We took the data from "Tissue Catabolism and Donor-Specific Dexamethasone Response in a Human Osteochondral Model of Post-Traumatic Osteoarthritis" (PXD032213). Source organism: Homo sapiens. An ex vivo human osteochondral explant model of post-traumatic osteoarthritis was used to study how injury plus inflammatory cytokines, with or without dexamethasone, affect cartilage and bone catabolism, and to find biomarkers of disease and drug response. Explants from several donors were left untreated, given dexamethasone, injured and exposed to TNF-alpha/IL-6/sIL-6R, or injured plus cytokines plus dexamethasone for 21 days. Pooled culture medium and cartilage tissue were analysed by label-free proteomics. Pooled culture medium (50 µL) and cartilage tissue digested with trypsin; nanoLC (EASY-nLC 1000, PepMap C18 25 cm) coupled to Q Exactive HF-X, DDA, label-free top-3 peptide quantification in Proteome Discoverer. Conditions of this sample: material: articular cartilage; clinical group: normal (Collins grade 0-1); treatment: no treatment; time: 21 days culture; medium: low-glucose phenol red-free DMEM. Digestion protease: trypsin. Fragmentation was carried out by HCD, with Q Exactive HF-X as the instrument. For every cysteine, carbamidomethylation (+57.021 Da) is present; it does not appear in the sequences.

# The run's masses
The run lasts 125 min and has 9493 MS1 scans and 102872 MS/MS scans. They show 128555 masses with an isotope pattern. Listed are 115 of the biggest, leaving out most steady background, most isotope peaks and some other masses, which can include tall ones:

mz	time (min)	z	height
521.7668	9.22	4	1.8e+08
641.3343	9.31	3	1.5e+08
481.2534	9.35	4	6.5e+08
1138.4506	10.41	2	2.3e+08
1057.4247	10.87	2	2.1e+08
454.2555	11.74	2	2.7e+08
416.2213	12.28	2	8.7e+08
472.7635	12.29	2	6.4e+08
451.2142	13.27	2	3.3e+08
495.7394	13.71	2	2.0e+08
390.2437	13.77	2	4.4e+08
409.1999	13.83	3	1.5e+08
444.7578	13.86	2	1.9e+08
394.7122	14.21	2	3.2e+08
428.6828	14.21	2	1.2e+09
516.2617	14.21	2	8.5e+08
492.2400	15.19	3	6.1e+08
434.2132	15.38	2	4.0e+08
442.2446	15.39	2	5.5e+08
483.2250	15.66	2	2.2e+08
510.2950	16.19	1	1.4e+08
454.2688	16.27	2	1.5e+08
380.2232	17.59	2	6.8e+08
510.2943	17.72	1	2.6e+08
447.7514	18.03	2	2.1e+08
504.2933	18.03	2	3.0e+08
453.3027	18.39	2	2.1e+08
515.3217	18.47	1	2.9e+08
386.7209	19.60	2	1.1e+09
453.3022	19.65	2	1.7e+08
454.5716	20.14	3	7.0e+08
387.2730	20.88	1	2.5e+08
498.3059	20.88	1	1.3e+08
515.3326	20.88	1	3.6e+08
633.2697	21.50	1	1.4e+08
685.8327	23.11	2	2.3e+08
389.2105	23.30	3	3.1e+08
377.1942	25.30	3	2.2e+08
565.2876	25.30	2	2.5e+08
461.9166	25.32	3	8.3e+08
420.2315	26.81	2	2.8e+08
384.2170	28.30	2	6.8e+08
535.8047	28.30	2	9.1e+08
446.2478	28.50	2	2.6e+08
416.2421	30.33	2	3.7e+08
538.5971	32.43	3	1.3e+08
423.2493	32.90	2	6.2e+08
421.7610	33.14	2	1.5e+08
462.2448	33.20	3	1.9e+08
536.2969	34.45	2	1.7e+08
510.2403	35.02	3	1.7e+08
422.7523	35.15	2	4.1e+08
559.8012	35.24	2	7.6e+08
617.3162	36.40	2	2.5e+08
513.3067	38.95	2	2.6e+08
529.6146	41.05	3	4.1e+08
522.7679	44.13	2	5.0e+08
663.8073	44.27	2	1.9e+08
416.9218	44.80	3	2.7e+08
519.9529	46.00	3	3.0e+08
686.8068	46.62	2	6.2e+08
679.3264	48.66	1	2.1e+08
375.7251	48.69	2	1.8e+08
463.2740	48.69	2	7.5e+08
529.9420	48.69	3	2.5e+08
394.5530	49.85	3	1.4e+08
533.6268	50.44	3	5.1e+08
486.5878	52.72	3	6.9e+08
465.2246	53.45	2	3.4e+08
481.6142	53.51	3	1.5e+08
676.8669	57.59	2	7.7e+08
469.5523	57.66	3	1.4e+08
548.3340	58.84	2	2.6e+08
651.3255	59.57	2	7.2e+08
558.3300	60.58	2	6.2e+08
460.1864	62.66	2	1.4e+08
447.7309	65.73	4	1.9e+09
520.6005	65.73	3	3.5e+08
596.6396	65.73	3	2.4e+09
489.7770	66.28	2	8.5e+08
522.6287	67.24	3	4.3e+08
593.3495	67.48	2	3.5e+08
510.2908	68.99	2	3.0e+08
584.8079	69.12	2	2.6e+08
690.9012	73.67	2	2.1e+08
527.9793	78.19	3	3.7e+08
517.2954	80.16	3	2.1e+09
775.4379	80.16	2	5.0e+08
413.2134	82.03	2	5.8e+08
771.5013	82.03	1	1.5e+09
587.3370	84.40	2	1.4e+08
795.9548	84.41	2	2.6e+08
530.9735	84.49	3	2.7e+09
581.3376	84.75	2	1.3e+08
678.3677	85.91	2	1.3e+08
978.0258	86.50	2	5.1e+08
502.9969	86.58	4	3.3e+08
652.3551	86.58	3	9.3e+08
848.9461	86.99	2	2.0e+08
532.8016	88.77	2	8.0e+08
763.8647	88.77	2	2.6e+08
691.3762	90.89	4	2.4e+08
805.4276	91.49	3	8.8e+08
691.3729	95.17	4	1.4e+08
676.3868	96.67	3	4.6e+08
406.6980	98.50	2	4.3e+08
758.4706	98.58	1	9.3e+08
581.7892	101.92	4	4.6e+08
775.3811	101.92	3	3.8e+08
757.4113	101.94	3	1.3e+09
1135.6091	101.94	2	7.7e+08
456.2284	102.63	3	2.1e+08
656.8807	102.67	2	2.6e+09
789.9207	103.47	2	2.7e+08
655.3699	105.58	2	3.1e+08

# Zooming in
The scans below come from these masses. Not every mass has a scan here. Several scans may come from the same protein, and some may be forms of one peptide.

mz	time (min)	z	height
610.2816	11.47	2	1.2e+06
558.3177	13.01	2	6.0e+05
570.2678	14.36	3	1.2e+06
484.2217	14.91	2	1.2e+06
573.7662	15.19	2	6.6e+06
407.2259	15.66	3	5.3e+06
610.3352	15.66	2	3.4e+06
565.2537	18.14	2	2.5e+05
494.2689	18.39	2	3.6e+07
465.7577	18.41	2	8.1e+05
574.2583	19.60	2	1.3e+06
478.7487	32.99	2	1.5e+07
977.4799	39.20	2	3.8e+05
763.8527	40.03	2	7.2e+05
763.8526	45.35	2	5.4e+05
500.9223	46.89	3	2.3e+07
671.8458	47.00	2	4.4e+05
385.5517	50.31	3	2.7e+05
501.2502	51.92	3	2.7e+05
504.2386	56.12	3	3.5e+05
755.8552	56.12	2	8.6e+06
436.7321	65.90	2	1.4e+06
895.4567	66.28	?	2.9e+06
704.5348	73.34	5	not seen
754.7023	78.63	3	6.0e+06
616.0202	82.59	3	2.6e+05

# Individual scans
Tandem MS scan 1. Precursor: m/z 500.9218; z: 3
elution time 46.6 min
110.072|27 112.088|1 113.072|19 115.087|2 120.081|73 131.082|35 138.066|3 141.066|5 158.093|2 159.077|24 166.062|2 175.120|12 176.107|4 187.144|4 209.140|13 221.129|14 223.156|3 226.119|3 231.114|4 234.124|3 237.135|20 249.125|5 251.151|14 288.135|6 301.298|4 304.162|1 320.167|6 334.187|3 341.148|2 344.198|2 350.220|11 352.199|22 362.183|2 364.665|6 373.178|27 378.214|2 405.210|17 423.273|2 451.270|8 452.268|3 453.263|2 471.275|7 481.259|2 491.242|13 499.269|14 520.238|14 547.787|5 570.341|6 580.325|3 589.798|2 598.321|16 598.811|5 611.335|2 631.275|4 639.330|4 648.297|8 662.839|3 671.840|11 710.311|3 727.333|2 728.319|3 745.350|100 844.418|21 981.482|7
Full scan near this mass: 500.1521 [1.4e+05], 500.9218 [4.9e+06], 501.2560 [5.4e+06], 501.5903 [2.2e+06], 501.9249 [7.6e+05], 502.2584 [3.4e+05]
Annotation:
mz,ion
175.120,y1
304.162,y2
405.210,y3
520.238,y4
648.297,y5
745.350,y6
373.178,y6²⁺
844.418,y7
981.482,y8
491.242,y8²⁺
547.787,y9²⁺
671.840,y11²⁺
159.077,b2
158.093,y1-NH3
631.275,y5-NH3
727.333,y6-H2O
728.319,y6-NH3
364.665,y6-NH3²⁺
589.798,y10-NH3²⁺
662.839,y11-H2O²⁺
141.066,b2-H2O
288.135,b3-H2O
639.330,b6-H2O
320.167,b6-H2O²⁺
131.082,a2
209.140,internal HV-CO
221.129,internal TF-CO
223.156,internal LH-CO
226.119,internal PQ
231.114,internal TF-H2O
237.135,internal HV
249.125,internal TF
251.151,internal LH
334.187,internal HVP
341.148,internal PQD
350.220,internal LHV
352.199,internal TLH
451.270,internal TLHV
499.269,internal FTLH
110.072,Imm-H
112.088,Imm-R-NH3
120.081,Imm-F
Ranked matches:
1. GTFTLHVPQDTER - 0.99

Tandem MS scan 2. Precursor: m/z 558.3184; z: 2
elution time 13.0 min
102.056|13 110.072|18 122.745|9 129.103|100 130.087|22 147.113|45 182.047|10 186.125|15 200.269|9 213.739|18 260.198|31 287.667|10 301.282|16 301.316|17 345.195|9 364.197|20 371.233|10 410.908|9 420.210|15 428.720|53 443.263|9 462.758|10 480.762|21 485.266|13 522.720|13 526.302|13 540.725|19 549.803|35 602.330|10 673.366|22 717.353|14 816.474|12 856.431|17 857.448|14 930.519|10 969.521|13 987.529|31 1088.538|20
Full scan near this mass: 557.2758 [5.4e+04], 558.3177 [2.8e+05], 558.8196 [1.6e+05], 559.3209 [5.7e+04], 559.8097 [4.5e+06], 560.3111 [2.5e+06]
Annotation:
mz,ion
147.113,y1
260.198,y2
526.302,y4
673.366,y5
930.519,y8
987.529,y9
186.125,b2
443.263,b5
364.197,b7²⁺
856.431,b8
428.720,b8²⁺
969.521,b9
485.266,b9²⁺
129.103,y1-H2O
130.087,y1-NH3
371.233,y3-H2O
420.210,b8-NH3²⁺
549.803,precursor-NH3²⁺
102.056,Imm-E
110.072,Imm-H
Ranked matches:
1. KGSAVFHEIK - 0.99

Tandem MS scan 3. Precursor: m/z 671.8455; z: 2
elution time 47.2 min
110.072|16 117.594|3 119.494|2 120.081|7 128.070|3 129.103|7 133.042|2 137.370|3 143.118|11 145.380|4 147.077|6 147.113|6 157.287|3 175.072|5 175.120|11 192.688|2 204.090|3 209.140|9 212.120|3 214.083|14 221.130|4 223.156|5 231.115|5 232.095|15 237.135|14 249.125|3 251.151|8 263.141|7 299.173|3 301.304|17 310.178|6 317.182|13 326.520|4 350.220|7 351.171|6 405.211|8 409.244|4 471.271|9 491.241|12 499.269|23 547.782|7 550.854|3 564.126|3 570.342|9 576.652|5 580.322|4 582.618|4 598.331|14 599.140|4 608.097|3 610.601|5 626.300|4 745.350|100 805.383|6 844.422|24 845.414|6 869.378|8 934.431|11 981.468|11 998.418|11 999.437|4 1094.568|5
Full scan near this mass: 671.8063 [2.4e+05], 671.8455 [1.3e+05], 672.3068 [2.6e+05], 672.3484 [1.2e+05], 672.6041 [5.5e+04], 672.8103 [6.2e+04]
Relative to scan 1, the neutral mass is about 158.07 Da lighter. The peaks in common include scan 1's y1, y3, y6, y7, y8, y8²⁺ and y9²⁺.
Annotation:
mz,ion
175.120,y1
405.211,y3
745.350,y6
844.422,y7
981.468,y8
491.241,y8²⁺
1094.568,y9
547.782,y9²⁺
249.125,b2
499.269,b4
598.331,b5
231.115,b2-H2O
580.322,b5-H2O
221.130,a2
471.271,a4
570.342,a5
209.140,internal HV-CO
223.156,internal LH-CO
237.135,internal HV
251.151,internal LH
350.220,internal LHV
110.072,Imm-H
120.081,Imm-F
Ranked matches:
1. FTLHVPQDTER - 0.99

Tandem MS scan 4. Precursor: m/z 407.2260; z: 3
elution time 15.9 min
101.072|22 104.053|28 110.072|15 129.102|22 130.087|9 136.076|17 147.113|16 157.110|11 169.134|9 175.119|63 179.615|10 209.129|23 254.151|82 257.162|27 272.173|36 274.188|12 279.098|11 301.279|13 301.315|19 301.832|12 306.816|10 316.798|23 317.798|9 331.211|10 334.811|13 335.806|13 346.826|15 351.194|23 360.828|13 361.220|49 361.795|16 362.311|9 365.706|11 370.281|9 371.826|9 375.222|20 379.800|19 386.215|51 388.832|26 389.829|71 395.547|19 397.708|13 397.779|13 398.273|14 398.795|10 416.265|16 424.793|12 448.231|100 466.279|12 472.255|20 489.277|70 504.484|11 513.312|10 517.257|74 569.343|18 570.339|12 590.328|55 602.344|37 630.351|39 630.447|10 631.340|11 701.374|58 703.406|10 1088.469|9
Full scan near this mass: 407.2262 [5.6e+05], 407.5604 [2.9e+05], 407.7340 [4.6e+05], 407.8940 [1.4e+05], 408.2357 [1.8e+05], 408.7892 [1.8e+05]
Annotation:
mz,ion
175.119,y1
274.188,y2
361.220,y3
489.277,y4
590.328,y5
703.406,y6
386.215,b3
517.257,b4
157.110,y1-H2O
257.162,y2-NH3
472.255,y4-NH3
101.072,Imm-Q
104.053,Imm-M
Ranked matches:
1. RQTMLTQSVR - 0.99

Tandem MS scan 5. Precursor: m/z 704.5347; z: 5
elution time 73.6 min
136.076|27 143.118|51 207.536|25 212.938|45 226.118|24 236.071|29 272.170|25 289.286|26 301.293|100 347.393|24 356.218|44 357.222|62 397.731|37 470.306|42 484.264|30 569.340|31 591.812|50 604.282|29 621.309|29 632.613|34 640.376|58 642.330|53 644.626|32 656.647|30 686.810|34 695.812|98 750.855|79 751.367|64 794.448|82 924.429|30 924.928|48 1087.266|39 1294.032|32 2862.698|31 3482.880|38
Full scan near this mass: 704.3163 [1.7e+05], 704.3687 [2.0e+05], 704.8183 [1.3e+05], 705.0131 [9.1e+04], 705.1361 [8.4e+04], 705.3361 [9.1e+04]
Annotation: -
Ranked matches: not identified

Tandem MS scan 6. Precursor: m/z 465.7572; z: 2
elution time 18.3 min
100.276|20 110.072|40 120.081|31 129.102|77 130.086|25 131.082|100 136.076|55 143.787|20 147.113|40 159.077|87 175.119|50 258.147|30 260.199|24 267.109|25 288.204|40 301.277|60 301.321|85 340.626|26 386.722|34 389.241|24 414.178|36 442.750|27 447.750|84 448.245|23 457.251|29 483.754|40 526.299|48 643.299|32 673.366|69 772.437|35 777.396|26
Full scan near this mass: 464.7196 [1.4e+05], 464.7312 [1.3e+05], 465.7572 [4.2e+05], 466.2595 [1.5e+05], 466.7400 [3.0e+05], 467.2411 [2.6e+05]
Against scan 2, the neutral mass is about 185.12 Da lighter. Recurring here: that scan's y1, y2, y4 and y5. Shifted by that mass: that scan's b5 to 258.147 (b3 here).
Annotation:
mz,ion
147.113,y1
260.199,y2
389.241,y3
526.299,y4
673.366,y5
772.437,y6
386.722,y6²⁺
159.077,b2
258.147,b3
129.102,y1-H2O
130.086,y1-NH3
131.082,a2
267.109,internal HE
414.178,internal FHE
110.072,Imm-H
120.081,Imm-F
Ranked matches:
1. SAVFHEIK - 0.99

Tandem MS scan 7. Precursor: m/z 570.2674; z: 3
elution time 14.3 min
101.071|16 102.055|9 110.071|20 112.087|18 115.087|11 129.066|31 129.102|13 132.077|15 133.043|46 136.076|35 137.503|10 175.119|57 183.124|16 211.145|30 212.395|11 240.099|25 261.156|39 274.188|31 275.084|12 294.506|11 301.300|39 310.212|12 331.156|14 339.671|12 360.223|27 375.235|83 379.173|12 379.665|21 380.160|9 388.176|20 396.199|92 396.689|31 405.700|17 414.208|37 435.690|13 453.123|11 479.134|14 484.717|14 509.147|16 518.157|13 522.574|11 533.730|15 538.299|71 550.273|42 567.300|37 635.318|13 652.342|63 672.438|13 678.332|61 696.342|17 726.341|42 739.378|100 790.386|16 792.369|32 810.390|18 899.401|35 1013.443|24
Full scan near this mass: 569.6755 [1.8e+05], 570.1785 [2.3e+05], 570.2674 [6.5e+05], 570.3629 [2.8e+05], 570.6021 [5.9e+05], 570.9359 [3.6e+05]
Annotation:
mz,ion
175.119,y1
274.188,y2
375.235,y3
538.299,y4
652.342,y5
739.378,y6
899.401,y7
1013.443,y8
726.341,y12²⁺
790.386,y13²⁺
414.208,b3
696.342,b6
810.390,b7
405.700,b7²⁺
635.318,y5-NH3
240.099,b2-H2O
396.199,b3-H2O
550.273,b5-H2O
678.332,b6-H2O
339.671,b6-H2O²⁺
792.369,b7-H2O
396.689,b7-H2O²⁺
102.055,a1
101.071,Imm-Q
112.087,Imm-R-NH3
133.043,Imm-C(cam)
136.076,Imm-Y
Ranked matches:
1. EQRPGQNCSNYTVR - 0.99

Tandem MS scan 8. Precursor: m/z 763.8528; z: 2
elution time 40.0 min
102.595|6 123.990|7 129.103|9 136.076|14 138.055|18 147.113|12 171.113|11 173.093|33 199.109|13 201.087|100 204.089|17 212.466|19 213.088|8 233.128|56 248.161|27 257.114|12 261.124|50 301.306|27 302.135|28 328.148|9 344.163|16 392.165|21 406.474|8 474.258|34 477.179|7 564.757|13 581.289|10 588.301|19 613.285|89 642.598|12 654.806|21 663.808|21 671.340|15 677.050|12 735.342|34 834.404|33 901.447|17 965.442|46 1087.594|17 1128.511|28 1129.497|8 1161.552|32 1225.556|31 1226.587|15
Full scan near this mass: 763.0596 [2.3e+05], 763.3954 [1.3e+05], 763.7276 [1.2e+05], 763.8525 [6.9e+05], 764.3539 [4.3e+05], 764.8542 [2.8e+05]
Annotation:
mz,ion
147.113,y1
248.161,y2
474.258,y4
588.301,y5
735.342,y6
834.404,y7
965.442,y8
1128.511,y9
564.757,y9²⁺
1225.556,y10
613.285,y10²⁺
663.808,y11²⁺
201.087,b2
302.135,b3
129.103,y1-H2O
671.340,y6-CH4SO
901.447,y8-CH4SO
581.289,y10-CH4SO²⁺
654.806,y11-H2O²⁺
173.093,a2
171.113,internal TP-CO
199.109,internal TP
233.128,internal PY-CO
261.124,internal PY
392.165,internal PYM
136.076,Imm-Y
Ranked matches:
1. AETPYMVM[+15.9949]NPETK - 0.99

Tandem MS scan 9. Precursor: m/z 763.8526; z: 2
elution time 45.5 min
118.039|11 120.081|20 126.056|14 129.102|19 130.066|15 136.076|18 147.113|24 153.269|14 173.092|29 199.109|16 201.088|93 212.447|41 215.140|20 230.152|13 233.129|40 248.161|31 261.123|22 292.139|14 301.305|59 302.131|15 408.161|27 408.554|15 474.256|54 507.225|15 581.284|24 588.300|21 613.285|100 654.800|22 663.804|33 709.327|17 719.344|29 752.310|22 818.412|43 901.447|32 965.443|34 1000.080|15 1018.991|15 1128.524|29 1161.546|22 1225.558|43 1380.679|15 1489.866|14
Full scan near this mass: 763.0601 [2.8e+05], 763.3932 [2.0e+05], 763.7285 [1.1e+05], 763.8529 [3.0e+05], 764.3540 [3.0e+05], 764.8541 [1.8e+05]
Same precursor as scan 8, but 5 min later. A modification may sit on another residue here, which would move the fragments between the two sites. The peaks in common include scan 8's y2, y4, y5, y8, y9, y10, y10²⁺ and y11²⁺.
Annotation:
mz,ion
147.113,y1
248.161,y2
474.256,y4
588.300,y5
719.344,y6
818.412,y7
965.443,y8
1128.524,y9
1225.558,y10
613.285,y10²⁺
663.804,y11²⁺
201.088,b2
302.131,b3
129.102,y1-H2O
230.152,y2-H2O
901.447,y8-CH4SO
581.284,y10-CH4SO²⁺
654.800,y11-H2O²⁺
173.092,a2
199.109,internal TP
233.129,internal PY-CO
261.123,internal PY
408.161,internal PYM[+15.9949]
507.225,internal PYM[+15.9949]V
752.310,internal PYM[+15.9949]VMN
136.076,Imm-Y
Ranked matches:
1. AETPYM[+15.9949]VMNPETK - 0.99

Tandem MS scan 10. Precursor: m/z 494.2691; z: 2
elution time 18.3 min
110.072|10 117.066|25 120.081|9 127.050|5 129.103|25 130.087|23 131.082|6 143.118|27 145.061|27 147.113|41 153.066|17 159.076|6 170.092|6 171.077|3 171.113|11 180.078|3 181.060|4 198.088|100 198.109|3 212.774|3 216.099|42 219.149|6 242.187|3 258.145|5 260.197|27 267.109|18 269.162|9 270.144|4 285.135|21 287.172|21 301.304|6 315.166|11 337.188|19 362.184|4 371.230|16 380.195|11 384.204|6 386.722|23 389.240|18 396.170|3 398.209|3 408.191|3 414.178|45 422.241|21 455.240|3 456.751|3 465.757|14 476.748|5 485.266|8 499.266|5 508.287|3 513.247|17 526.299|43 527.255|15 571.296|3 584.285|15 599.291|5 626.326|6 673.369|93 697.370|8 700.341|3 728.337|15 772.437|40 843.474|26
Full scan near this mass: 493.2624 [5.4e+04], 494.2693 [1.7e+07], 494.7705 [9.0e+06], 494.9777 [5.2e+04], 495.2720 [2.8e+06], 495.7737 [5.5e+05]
Relative to scan 6, the neutral mass is about 57.02 Da heavier. The two peak together, so the shorter may have broken off the longer in the ion source. Shared peaks include that scan's y1, y2, y3, y4, y5, y6 and y6²⁺. Shifted by that mass: scan 6's b2 to 216.099 (b3 here), b3 to 315.166 (b4 here).
Annotation:
mz,ion
147.113,y1
260.197,y2
389.240,y3
526.299,y4
673.369,y5
337.188,y5²⁺
772.437,y6
386.722,y6²⁺
843.474,y7
422.241,y7²⁺
465.757,y8²⁺
145.061,b2
216.099,b3
315.166,b4
599.291,b6
728.337,b7
129.103,y1-H2O
130.087,y1-NH3
242.187,y2-H2O
371.230,y3-H2O
508.287,y4-H2O
456.751,y8-H2O²⁺
127.050,b2-H2O
198.088,b3-H2O
117.066,a2
287.172,a4
571.296,a6
700.341,a7
485.266,precursor-H2O²⁺
131.082,internal SA-CO
143.118,internal AV-CO
159.076,internal SA
171.113,internal AV
258.145,internal SAV
267.109,internal HE
285.135,internal FH
362.184,internal HEI-H2O
380.195,internal HEI
384.204,internal VFH
396.170,internal FHE-H2O
414.178,internal FHE
455.240,internal AVFH
513.247,internal VFHE
110.072,Imm-H
120.081,Imm-F
Ranked matches:
1. GSAVFHEIK - 0.99

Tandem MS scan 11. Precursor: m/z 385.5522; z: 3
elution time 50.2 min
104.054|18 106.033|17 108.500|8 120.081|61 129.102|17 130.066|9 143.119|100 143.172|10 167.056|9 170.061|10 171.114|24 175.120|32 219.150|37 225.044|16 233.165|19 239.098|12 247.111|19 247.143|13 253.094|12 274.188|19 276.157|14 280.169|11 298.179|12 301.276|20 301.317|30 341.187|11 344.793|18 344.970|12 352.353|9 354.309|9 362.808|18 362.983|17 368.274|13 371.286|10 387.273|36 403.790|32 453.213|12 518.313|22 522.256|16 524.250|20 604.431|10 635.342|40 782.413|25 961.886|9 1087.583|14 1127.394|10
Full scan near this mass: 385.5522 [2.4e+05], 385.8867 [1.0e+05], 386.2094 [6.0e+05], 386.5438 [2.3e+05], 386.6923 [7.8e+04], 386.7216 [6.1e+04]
Annotation:
mz,ion
175.120,y1
274.188,y2
387.273,y3
518.313,y4
453.213,b4
524.250,b5
104.054,Imm-M
Ranked matches:
1. SLHDAIMIVR - 0.95

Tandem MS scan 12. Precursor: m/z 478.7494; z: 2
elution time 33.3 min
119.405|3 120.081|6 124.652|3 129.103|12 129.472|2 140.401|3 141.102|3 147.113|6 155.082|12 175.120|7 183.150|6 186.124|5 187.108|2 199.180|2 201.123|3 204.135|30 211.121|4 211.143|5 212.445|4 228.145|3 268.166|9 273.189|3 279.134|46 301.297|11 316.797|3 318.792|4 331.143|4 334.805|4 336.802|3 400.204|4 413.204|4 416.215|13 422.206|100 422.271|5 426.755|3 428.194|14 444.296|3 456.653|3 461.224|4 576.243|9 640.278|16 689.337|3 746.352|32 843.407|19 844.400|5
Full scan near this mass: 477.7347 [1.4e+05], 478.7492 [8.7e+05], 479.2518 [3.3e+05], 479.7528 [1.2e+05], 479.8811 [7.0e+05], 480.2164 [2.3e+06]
Annotation:
mz,ion
147.113,y1
204.135,y2
416.215,y4
576.243,y5
689.337,y6
746.352,y7
843.407,y8
422.206,y8²⁺
211.143,b2
268.166,b3
129.103,y1-H2O
186.124,y2-H2O
187.108,y2-NH3
413.204,y8-H2O²⁺
183.150,a2
155.082,internal PG
331.143,internal GLC
428.194,internal PGLC
640.278,internal PGLCPD
Ranked matches:
1. IPGLCPDGK - 0.99

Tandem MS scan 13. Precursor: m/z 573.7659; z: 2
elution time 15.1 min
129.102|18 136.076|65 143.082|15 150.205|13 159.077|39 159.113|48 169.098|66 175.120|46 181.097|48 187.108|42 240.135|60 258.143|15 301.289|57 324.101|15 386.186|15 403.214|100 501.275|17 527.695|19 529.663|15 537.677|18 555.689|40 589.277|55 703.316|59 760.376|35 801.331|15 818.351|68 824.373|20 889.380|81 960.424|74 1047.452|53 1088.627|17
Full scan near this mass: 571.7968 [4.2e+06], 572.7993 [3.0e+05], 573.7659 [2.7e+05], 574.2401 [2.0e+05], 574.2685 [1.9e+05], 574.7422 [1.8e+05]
Annotation:
mz,ion
175.120,y1
403.214,y3
589.277,y5
703.316,y6
818.351,y7
889.380,y8
960.424,y9
1047.452,y10
187.108,b2
258.143,b3
386.186,y3-NH3
801.331,y7-NH3
169.098,b2-H2O
240.135,b3-H2O
159.113,a2
143.082,internal AA
159.077,internal SA
Ranked matches:
1. VSAADNGEPMR - 0.99

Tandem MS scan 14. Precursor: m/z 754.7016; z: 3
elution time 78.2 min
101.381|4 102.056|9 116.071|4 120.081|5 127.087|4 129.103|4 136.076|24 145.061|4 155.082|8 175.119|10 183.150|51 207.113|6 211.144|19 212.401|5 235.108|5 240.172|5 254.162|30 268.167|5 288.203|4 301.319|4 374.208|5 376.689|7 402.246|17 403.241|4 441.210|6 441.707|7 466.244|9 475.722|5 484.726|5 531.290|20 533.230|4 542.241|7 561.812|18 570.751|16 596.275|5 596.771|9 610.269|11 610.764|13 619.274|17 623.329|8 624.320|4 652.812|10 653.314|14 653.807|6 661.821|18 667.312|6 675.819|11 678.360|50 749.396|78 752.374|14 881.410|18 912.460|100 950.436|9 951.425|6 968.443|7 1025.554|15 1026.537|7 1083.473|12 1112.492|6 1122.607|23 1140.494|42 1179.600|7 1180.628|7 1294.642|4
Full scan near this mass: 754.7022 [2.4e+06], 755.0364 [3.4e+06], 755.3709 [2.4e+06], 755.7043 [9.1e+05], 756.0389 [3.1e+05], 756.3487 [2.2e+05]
Annotation:
mz,ion
175.119,y1
288.203,y2
402.246,y3
531.290,y4
678.360,y5
749.396,y6
912.460,y7
1025.554,y8
1122.607,y9
254.162,b2
623.329,b6
752.374,b7
376.689,b7²⁺
881.410,b8
441.210,b8²⁺
968.443,b9
484.726,b9²⁺
950.436,b9-H2O
951.425,b9-NH3
475.722,b9-H2O²⁺
533.230,b10-NH3²⁺
610.269,b12-NH3²⁺
127.087,internal GP-CO
155.082,internal GP
183.150,internal PI-CO
207.113,internal YA-CO
211.144,internal PI
235.108,internal YA
268.167,internal GPI
374.208,internal PIY
102.056,Imm-E
120.081,Imm-F
136.076,Imm-Y
441.707,b8²⁺ M+1
Ranked matches:
1. PRPNSAEESNGPIYAFENLR as its M+1 isotope - 0.90

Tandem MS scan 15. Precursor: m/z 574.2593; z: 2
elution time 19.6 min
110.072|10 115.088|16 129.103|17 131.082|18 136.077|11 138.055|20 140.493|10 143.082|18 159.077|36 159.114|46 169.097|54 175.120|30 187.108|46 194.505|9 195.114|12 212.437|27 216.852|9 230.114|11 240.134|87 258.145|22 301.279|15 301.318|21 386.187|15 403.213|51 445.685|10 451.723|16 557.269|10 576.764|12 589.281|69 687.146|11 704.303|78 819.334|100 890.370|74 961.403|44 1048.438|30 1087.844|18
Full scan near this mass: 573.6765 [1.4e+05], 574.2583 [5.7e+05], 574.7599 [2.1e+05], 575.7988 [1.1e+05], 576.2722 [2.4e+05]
Compared with scan 13, the neutral mass is about 0.99 Da heavier. The peaks in common include that scan's b2, b3, y1, y3 and y5. Moved by the same mass: that scan's y6 to 704.303, y7 to 819.334, y8 to 890.370, y9 to 961.403, y10 to 1048.438.
Annotation:
mz,ion
175.120,y1
403.213,y3
589.281,y5
704.303,y6
819.334,y7
890.370,y8
445.685,y8²⁺
961.403,y9
1048.438,y10
187.108,b2
258.145,b3
386.187,y3-NH3
169.097,b2-H2O
240.134,b3-H2O
159.114,a2
115.088,internal AA-CO
131.082,internal SA-CO
143.082,internal AA
159.077,internal SA
230.114,internal SAA
Ranked matches:
1. VSAADN[+0.9840]GEPMR - 0.99

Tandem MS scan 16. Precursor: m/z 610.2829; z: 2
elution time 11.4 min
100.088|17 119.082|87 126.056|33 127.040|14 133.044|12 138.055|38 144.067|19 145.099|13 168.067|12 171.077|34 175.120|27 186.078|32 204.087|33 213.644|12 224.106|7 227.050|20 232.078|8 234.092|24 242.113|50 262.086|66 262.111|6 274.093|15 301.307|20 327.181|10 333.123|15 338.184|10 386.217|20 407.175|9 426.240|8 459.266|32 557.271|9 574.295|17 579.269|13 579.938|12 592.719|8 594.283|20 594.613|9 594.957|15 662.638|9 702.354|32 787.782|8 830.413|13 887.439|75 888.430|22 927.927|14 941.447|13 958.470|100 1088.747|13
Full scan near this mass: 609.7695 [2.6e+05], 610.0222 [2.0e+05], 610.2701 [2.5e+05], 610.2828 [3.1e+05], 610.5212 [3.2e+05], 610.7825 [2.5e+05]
Annotation:
mz,ion
175.120,y1
459.266,y4
574.295,y5
702.354,y6
830.413,y7
887.439,y8
958.470,y9
262.086,b2
333.123,b3
557.271,y5-NH3
941.447,y9-NH3
234.092,a2
133.044,Imm-C(cam)
Ranked matches:
1. TCAGQQDNGIR - 0.99

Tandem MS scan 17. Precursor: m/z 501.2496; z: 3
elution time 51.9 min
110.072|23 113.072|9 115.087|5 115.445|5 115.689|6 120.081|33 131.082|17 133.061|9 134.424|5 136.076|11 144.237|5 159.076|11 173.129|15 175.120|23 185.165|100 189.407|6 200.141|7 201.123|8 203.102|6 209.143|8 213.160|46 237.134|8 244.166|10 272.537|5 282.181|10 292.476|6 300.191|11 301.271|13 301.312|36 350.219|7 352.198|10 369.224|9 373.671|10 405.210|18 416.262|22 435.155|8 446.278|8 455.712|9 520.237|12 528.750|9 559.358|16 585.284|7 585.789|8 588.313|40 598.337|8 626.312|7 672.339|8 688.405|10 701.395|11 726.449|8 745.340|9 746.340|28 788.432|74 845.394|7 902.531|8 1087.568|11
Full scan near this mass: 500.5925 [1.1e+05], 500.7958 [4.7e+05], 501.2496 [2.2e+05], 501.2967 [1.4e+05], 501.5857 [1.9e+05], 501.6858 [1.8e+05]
Against scan 1, this peptide measures about 0.98 Da heavier. Recurring here: scan 1's b2, y1, y3 and y4. Moved by the same mass, divided by the ion's charge: scan 1's y6 to 746.340, y6²⁺ to 373.671, y7 to 845.394, y11²⁺ to 672.339.
Annotation:
mz,ion
175.120,y1
405.210,y3
520.237,y4
746.340,y6
373.671,y6²⁺
845.394,y7
672.339,y11²⁺
159.076,b2
131.082,a2
350.219,internal LHV
352.198,internal TLH
110.072,Imm-H
120.081,Imm-F
Ranked matches:
1. GTFTLHVPQ[+0.9840]DTER - 0.98

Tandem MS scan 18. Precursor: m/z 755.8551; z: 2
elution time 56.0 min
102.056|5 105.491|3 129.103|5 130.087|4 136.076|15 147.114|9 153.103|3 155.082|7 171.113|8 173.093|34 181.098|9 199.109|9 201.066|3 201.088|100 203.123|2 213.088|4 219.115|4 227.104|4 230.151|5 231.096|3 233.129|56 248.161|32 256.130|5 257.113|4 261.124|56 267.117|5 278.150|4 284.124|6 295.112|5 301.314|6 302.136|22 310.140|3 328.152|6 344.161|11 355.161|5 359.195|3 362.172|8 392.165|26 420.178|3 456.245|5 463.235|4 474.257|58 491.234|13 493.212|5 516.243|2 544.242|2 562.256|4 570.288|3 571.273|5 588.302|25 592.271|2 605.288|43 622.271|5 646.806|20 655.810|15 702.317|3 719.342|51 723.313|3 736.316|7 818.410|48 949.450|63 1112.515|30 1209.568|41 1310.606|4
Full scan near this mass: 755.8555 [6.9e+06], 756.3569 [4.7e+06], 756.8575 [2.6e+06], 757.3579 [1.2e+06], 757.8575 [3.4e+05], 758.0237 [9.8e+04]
Compared with scan 9, this peptide measures about 16.00 Da lighter. Recurring here: scan 9's b2, b3, y1, y2, y4, y5, y6 and y7. Shifted by that mass, divided by the ion's charge: that scan's y8 to 949.450, y9 to 1112.515, y10 to 1209.568, y10²⁺ to 605.288, y11²⁺ to 655.810.
Annotation:
mz,ion
147.114,y1
248.161,y2
474.257,y4
588.302,y5
719.342,y6
818.410,y7
949.450,y8
1112.515,y9
1209.568,y10
605.288,y10²⁺
1310.606,y11
655.810,y11²⁺
201.088,b2
302.136,b3
562.256,b5
129.103,y1-H2O
130.087,y1-NH3
230.151,y2-H2O
359.195,y3-H2O
456.245,y4-H2O
570.288,y5-H2O
571.273,y5-NH3
702.317,y6-NH3
646.806,y11-H2O²⁺
284.124,b3-H2O
544.242,b5-H2O
173.093,a2
171.113,internal TP-CO
181.098,internal TP-H2O
199.109,internal TP
213.088,internal ET-H2O
227.104,internal PE
231.096,internal ET
233.129,internal PY-CO
261.124,internal PY
267.117,internal YM-CO
295.112,internal YM
310.140,internal ETP-H2O
328.152,internal ETP
344.161,internal TPY-H2O
362.172,internal TPY
392.165,internal PYM
491.234,internal PYMV
493.212,internal TPYM
622.271,internal PYMVM
736.316,internal PYMVMN
102.056,Imm-E
136.076,Imm-Y
Ranked matches:
1. AETPYMVMNPETK - 0.99

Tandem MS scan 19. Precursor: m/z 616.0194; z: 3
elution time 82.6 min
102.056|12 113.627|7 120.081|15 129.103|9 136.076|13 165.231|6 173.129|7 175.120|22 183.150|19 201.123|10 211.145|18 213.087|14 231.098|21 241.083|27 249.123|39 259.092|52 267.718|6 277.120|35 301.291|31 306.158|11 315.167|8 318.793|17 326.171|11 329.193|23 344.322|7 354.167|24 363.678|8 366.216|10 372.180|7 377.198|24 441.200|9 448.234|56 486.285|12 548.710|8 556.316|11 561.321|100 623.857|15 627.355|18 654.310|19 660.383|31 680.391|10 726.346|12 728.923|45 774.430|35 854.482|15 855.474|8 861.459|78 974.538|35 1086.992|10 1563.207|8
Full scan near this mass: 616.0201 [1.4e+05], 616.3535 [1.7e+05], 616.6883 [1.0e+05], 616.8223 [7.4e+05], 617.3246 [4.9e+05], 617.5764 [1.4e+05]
Annotation:
mz,ion
175.120,y1
329.193,y3
556.316,y5
627.355,y6
854.482,y8
623.857,y12²⁺
680.391,y13²⁺
728.923,y14²⁺
486.285,y14³⁺
277.120,b2
974.538,b9-H2O
102.056,a1
249.123,a2
120.081,Imm-F
Ranked matches:
1. EFLPIVGHVQVAQVPGR - 0.99
Looks chimeric with: EELSNVLAAMR/2 at m/z 616.82, with b2 259.092, y2 306.158, y3 377.198, y4 448.234, y5 561.321, y6 660.383, y7 774.430, y8 861.459

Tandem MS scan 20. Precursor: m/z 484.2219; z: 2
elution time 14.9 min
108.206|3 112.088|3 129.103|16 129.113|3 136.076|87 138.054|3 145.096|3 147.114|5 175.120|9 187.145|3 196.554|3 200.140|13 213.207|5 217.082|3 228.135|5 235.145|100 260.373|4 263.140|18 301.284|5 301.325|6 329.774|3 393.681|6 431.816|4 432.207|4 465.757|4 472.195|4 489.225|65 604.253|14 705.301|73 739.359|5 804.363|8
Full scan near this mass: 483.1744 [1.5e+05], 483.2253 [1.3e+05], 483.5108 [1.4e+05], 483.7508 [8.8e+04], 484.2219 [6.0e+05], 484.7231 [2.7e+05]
Annotation:
mz,ion
175.120,y1
432.207,y3
489.225,y4
604.253,y5
705.301,y6
804.363,y7
263.140,b2
472.195,y4-NH3
393.681,y7-H2O²⁺
235.145,a2
217.082,internal TD
112.088,Imm-R-NH3
129.113,Imm-R
136.076,Imm-Y
Ranked matches:
1. YVTDGPCR - 0.99

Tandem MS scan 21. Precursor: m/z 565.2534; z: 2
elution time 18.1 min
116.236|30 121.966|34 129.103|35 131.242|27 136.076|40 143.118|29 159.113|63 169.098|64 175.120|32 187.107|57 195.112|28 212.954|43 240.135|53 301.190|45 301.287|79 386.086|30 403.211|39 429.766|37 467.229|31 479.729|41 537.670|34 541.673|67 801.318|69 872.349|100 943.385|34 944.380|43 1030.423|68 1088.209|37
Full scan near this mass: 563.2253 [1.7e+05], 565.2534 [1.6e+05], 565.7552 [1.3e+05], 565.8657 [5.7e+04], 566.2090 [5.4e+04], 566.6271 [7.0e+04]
Compared with scan 13, this peptide measures about 17.02 Da lighter. The peaks in common include scan 13's b2, y1 and y3. Shifted by that mass: that scan's y7 to 801.318, y8 to 872.349, y9 to 943.385, y10 to 1030.423.
Annotation:
mz,ion
175.120,y1
403.211,y3
801.318,y7
872.349,y8
943.385,y9
1030.423,y10
187.107,b2
169.098,b2-H2O
240.135,b3-H2O
159.113,a2
Ranked matches:
1. VSAADN[-17.0265]GEPMR - 0.70

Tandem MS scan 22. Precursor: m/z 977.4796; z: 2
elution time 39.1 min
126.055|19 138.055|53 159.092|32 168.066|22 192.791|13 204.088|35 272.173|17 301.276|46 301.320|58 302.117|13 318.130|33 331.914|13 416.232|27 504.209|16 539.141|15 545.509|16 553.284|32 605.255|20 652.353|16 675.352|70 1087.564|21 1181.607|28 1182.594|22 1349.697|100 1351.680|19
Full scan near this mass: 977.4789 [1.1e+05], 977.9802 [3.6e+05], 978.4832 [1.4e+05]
Annotation:
mz,ion
272.173,y2
416.232,y4
553.284,y5
652.353,y6
1181.607,y12
1349.697,y14
675.352,y14²⁺
318.130,b3
504.209,b4
605.255,b5
159.092,Imm-W
Ranked matches:
1. TTDWTPAGSTGQVVHGSPR - 0.90

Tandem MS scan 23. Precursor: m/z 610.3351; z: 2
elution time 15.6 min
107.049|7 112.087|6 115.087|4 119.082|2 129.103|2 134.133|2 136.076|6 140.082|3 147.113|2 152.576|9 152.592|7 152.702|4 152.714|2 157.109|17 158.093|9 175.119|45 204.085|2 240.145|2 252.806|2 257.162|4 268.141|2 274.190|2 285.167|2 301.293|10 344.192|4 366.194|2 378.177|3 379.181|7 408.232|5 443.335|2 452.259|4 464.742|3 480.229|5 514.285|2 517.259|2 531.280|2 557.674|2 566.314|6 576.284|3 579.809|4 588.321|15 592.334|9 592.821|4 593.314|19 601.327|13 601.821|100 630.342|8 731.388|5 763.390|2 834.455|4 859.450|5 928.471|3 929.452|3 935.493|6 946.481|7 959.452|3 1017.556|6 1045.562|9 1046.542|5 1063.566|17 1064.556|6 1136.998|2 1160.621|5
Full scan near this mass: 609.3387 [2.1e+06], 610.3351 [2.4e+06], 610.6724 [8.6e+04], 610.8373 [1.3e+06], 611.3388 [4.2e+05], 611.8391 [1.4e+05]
Same neutral mass as scan 4, in a different charge state and at about the same time. The peaks in common include that scan's b4, y1 and y2.
Annotation:
mz,ion
175.119,y1
274.190,y2
834.455,y7
935.493,y8
1063.566,y9
285.167,b2
517.259,b4
630.342,b5
731.388,b6
366.194,b6²⁺
859.450,b7
946.481,b8
1045.562,b9
157.109,y1-H2O
158.093,y1-NH3
257.162,y2-NH3
344.192,y3-NH3
1046.542,y9-NH3
268.141,b2-NH3
928.471,b8-H2O
929.452,b8-NH3
464.742,b8-H2O²⁺
1017.556,a9
601.327,precursor-H2O²⁺
601.821,precursor-NH3²⁺
112.087,Imm-R-NH3
Ranked matches:
1. RQTMLTQSVR - 0.99

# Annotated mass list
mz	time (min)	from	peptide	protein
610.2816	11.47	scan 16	TCAGQQDNGIR	CILP
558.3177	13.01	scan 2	KGSAVFHEIK	CILP
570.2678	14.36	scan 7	EQRPGQNCSNYTVR	CILP
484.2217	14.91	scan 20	YVTDGPCR	SOST
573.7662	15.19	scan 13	VSAADNGEPMR	CILP
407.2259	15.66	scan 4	RQTMLTQSVR	CILP
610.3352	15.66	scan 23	RQTMLTQSVR	CILP
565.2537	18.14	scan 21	VSAADN[-17.0265]GEPMR (uncertain)	CILP, if the peptide is right
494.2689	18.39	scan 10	GSAVFHEIK	CILP
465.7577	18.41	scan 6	SAVFHEIK	CILP
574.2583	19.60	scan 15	VSAADN[+0.9840]GEPMR	CILP
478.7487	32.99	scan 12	IPGLCPDGK	CILP
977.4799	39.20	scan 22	TTDWTPAGSTGQVVHGSPR	CILP
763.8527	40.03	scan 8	AETPYMVM[+15.9949]NPETK	CILP
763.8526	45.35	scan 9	AETPYM[+15.9949]VMNPETK	CILP
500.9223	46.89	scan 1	GTFTLHVPQDTER	CILP
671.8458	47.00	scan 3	FTLHVPQDTER	CILP
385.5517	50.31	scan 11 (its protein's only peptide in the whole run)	SLHDAIMIVR	CCT7 (rests on one peptide)
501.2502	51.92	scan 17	GTFTLHVPQ[+0.9840]DTER	CILP
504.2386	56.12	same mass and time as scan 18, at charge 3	AETPYMVMNPETK	CILP
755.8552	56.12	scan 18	AETPYMVMNPETK	CILP
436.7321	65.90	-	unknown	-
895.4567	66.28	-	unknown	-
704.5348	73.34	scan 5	unknown	-
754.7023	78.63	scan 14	PRPNSAEESNGPIYAFENLR as its M+1 isotope	CILP
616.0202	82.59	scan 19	EFLPIVGHVQVAQVPGR	HYI

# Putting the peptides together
- Scans 1, 2, 3, 4, 6, 7, 8, 9, 10, 12, 13, 14, 15, 16, 17, 18, 22 and 23: 13 peptides of Cartilage intermediate layer protein 1 (CILP, O75339). These scans cover residues 22-31, 96-114, 123-136, 264-272, 306-318, 436-446, 496-506, 524-536, 560-569 and 881-900 of its 1184 residues. Scan 21 may belong here too.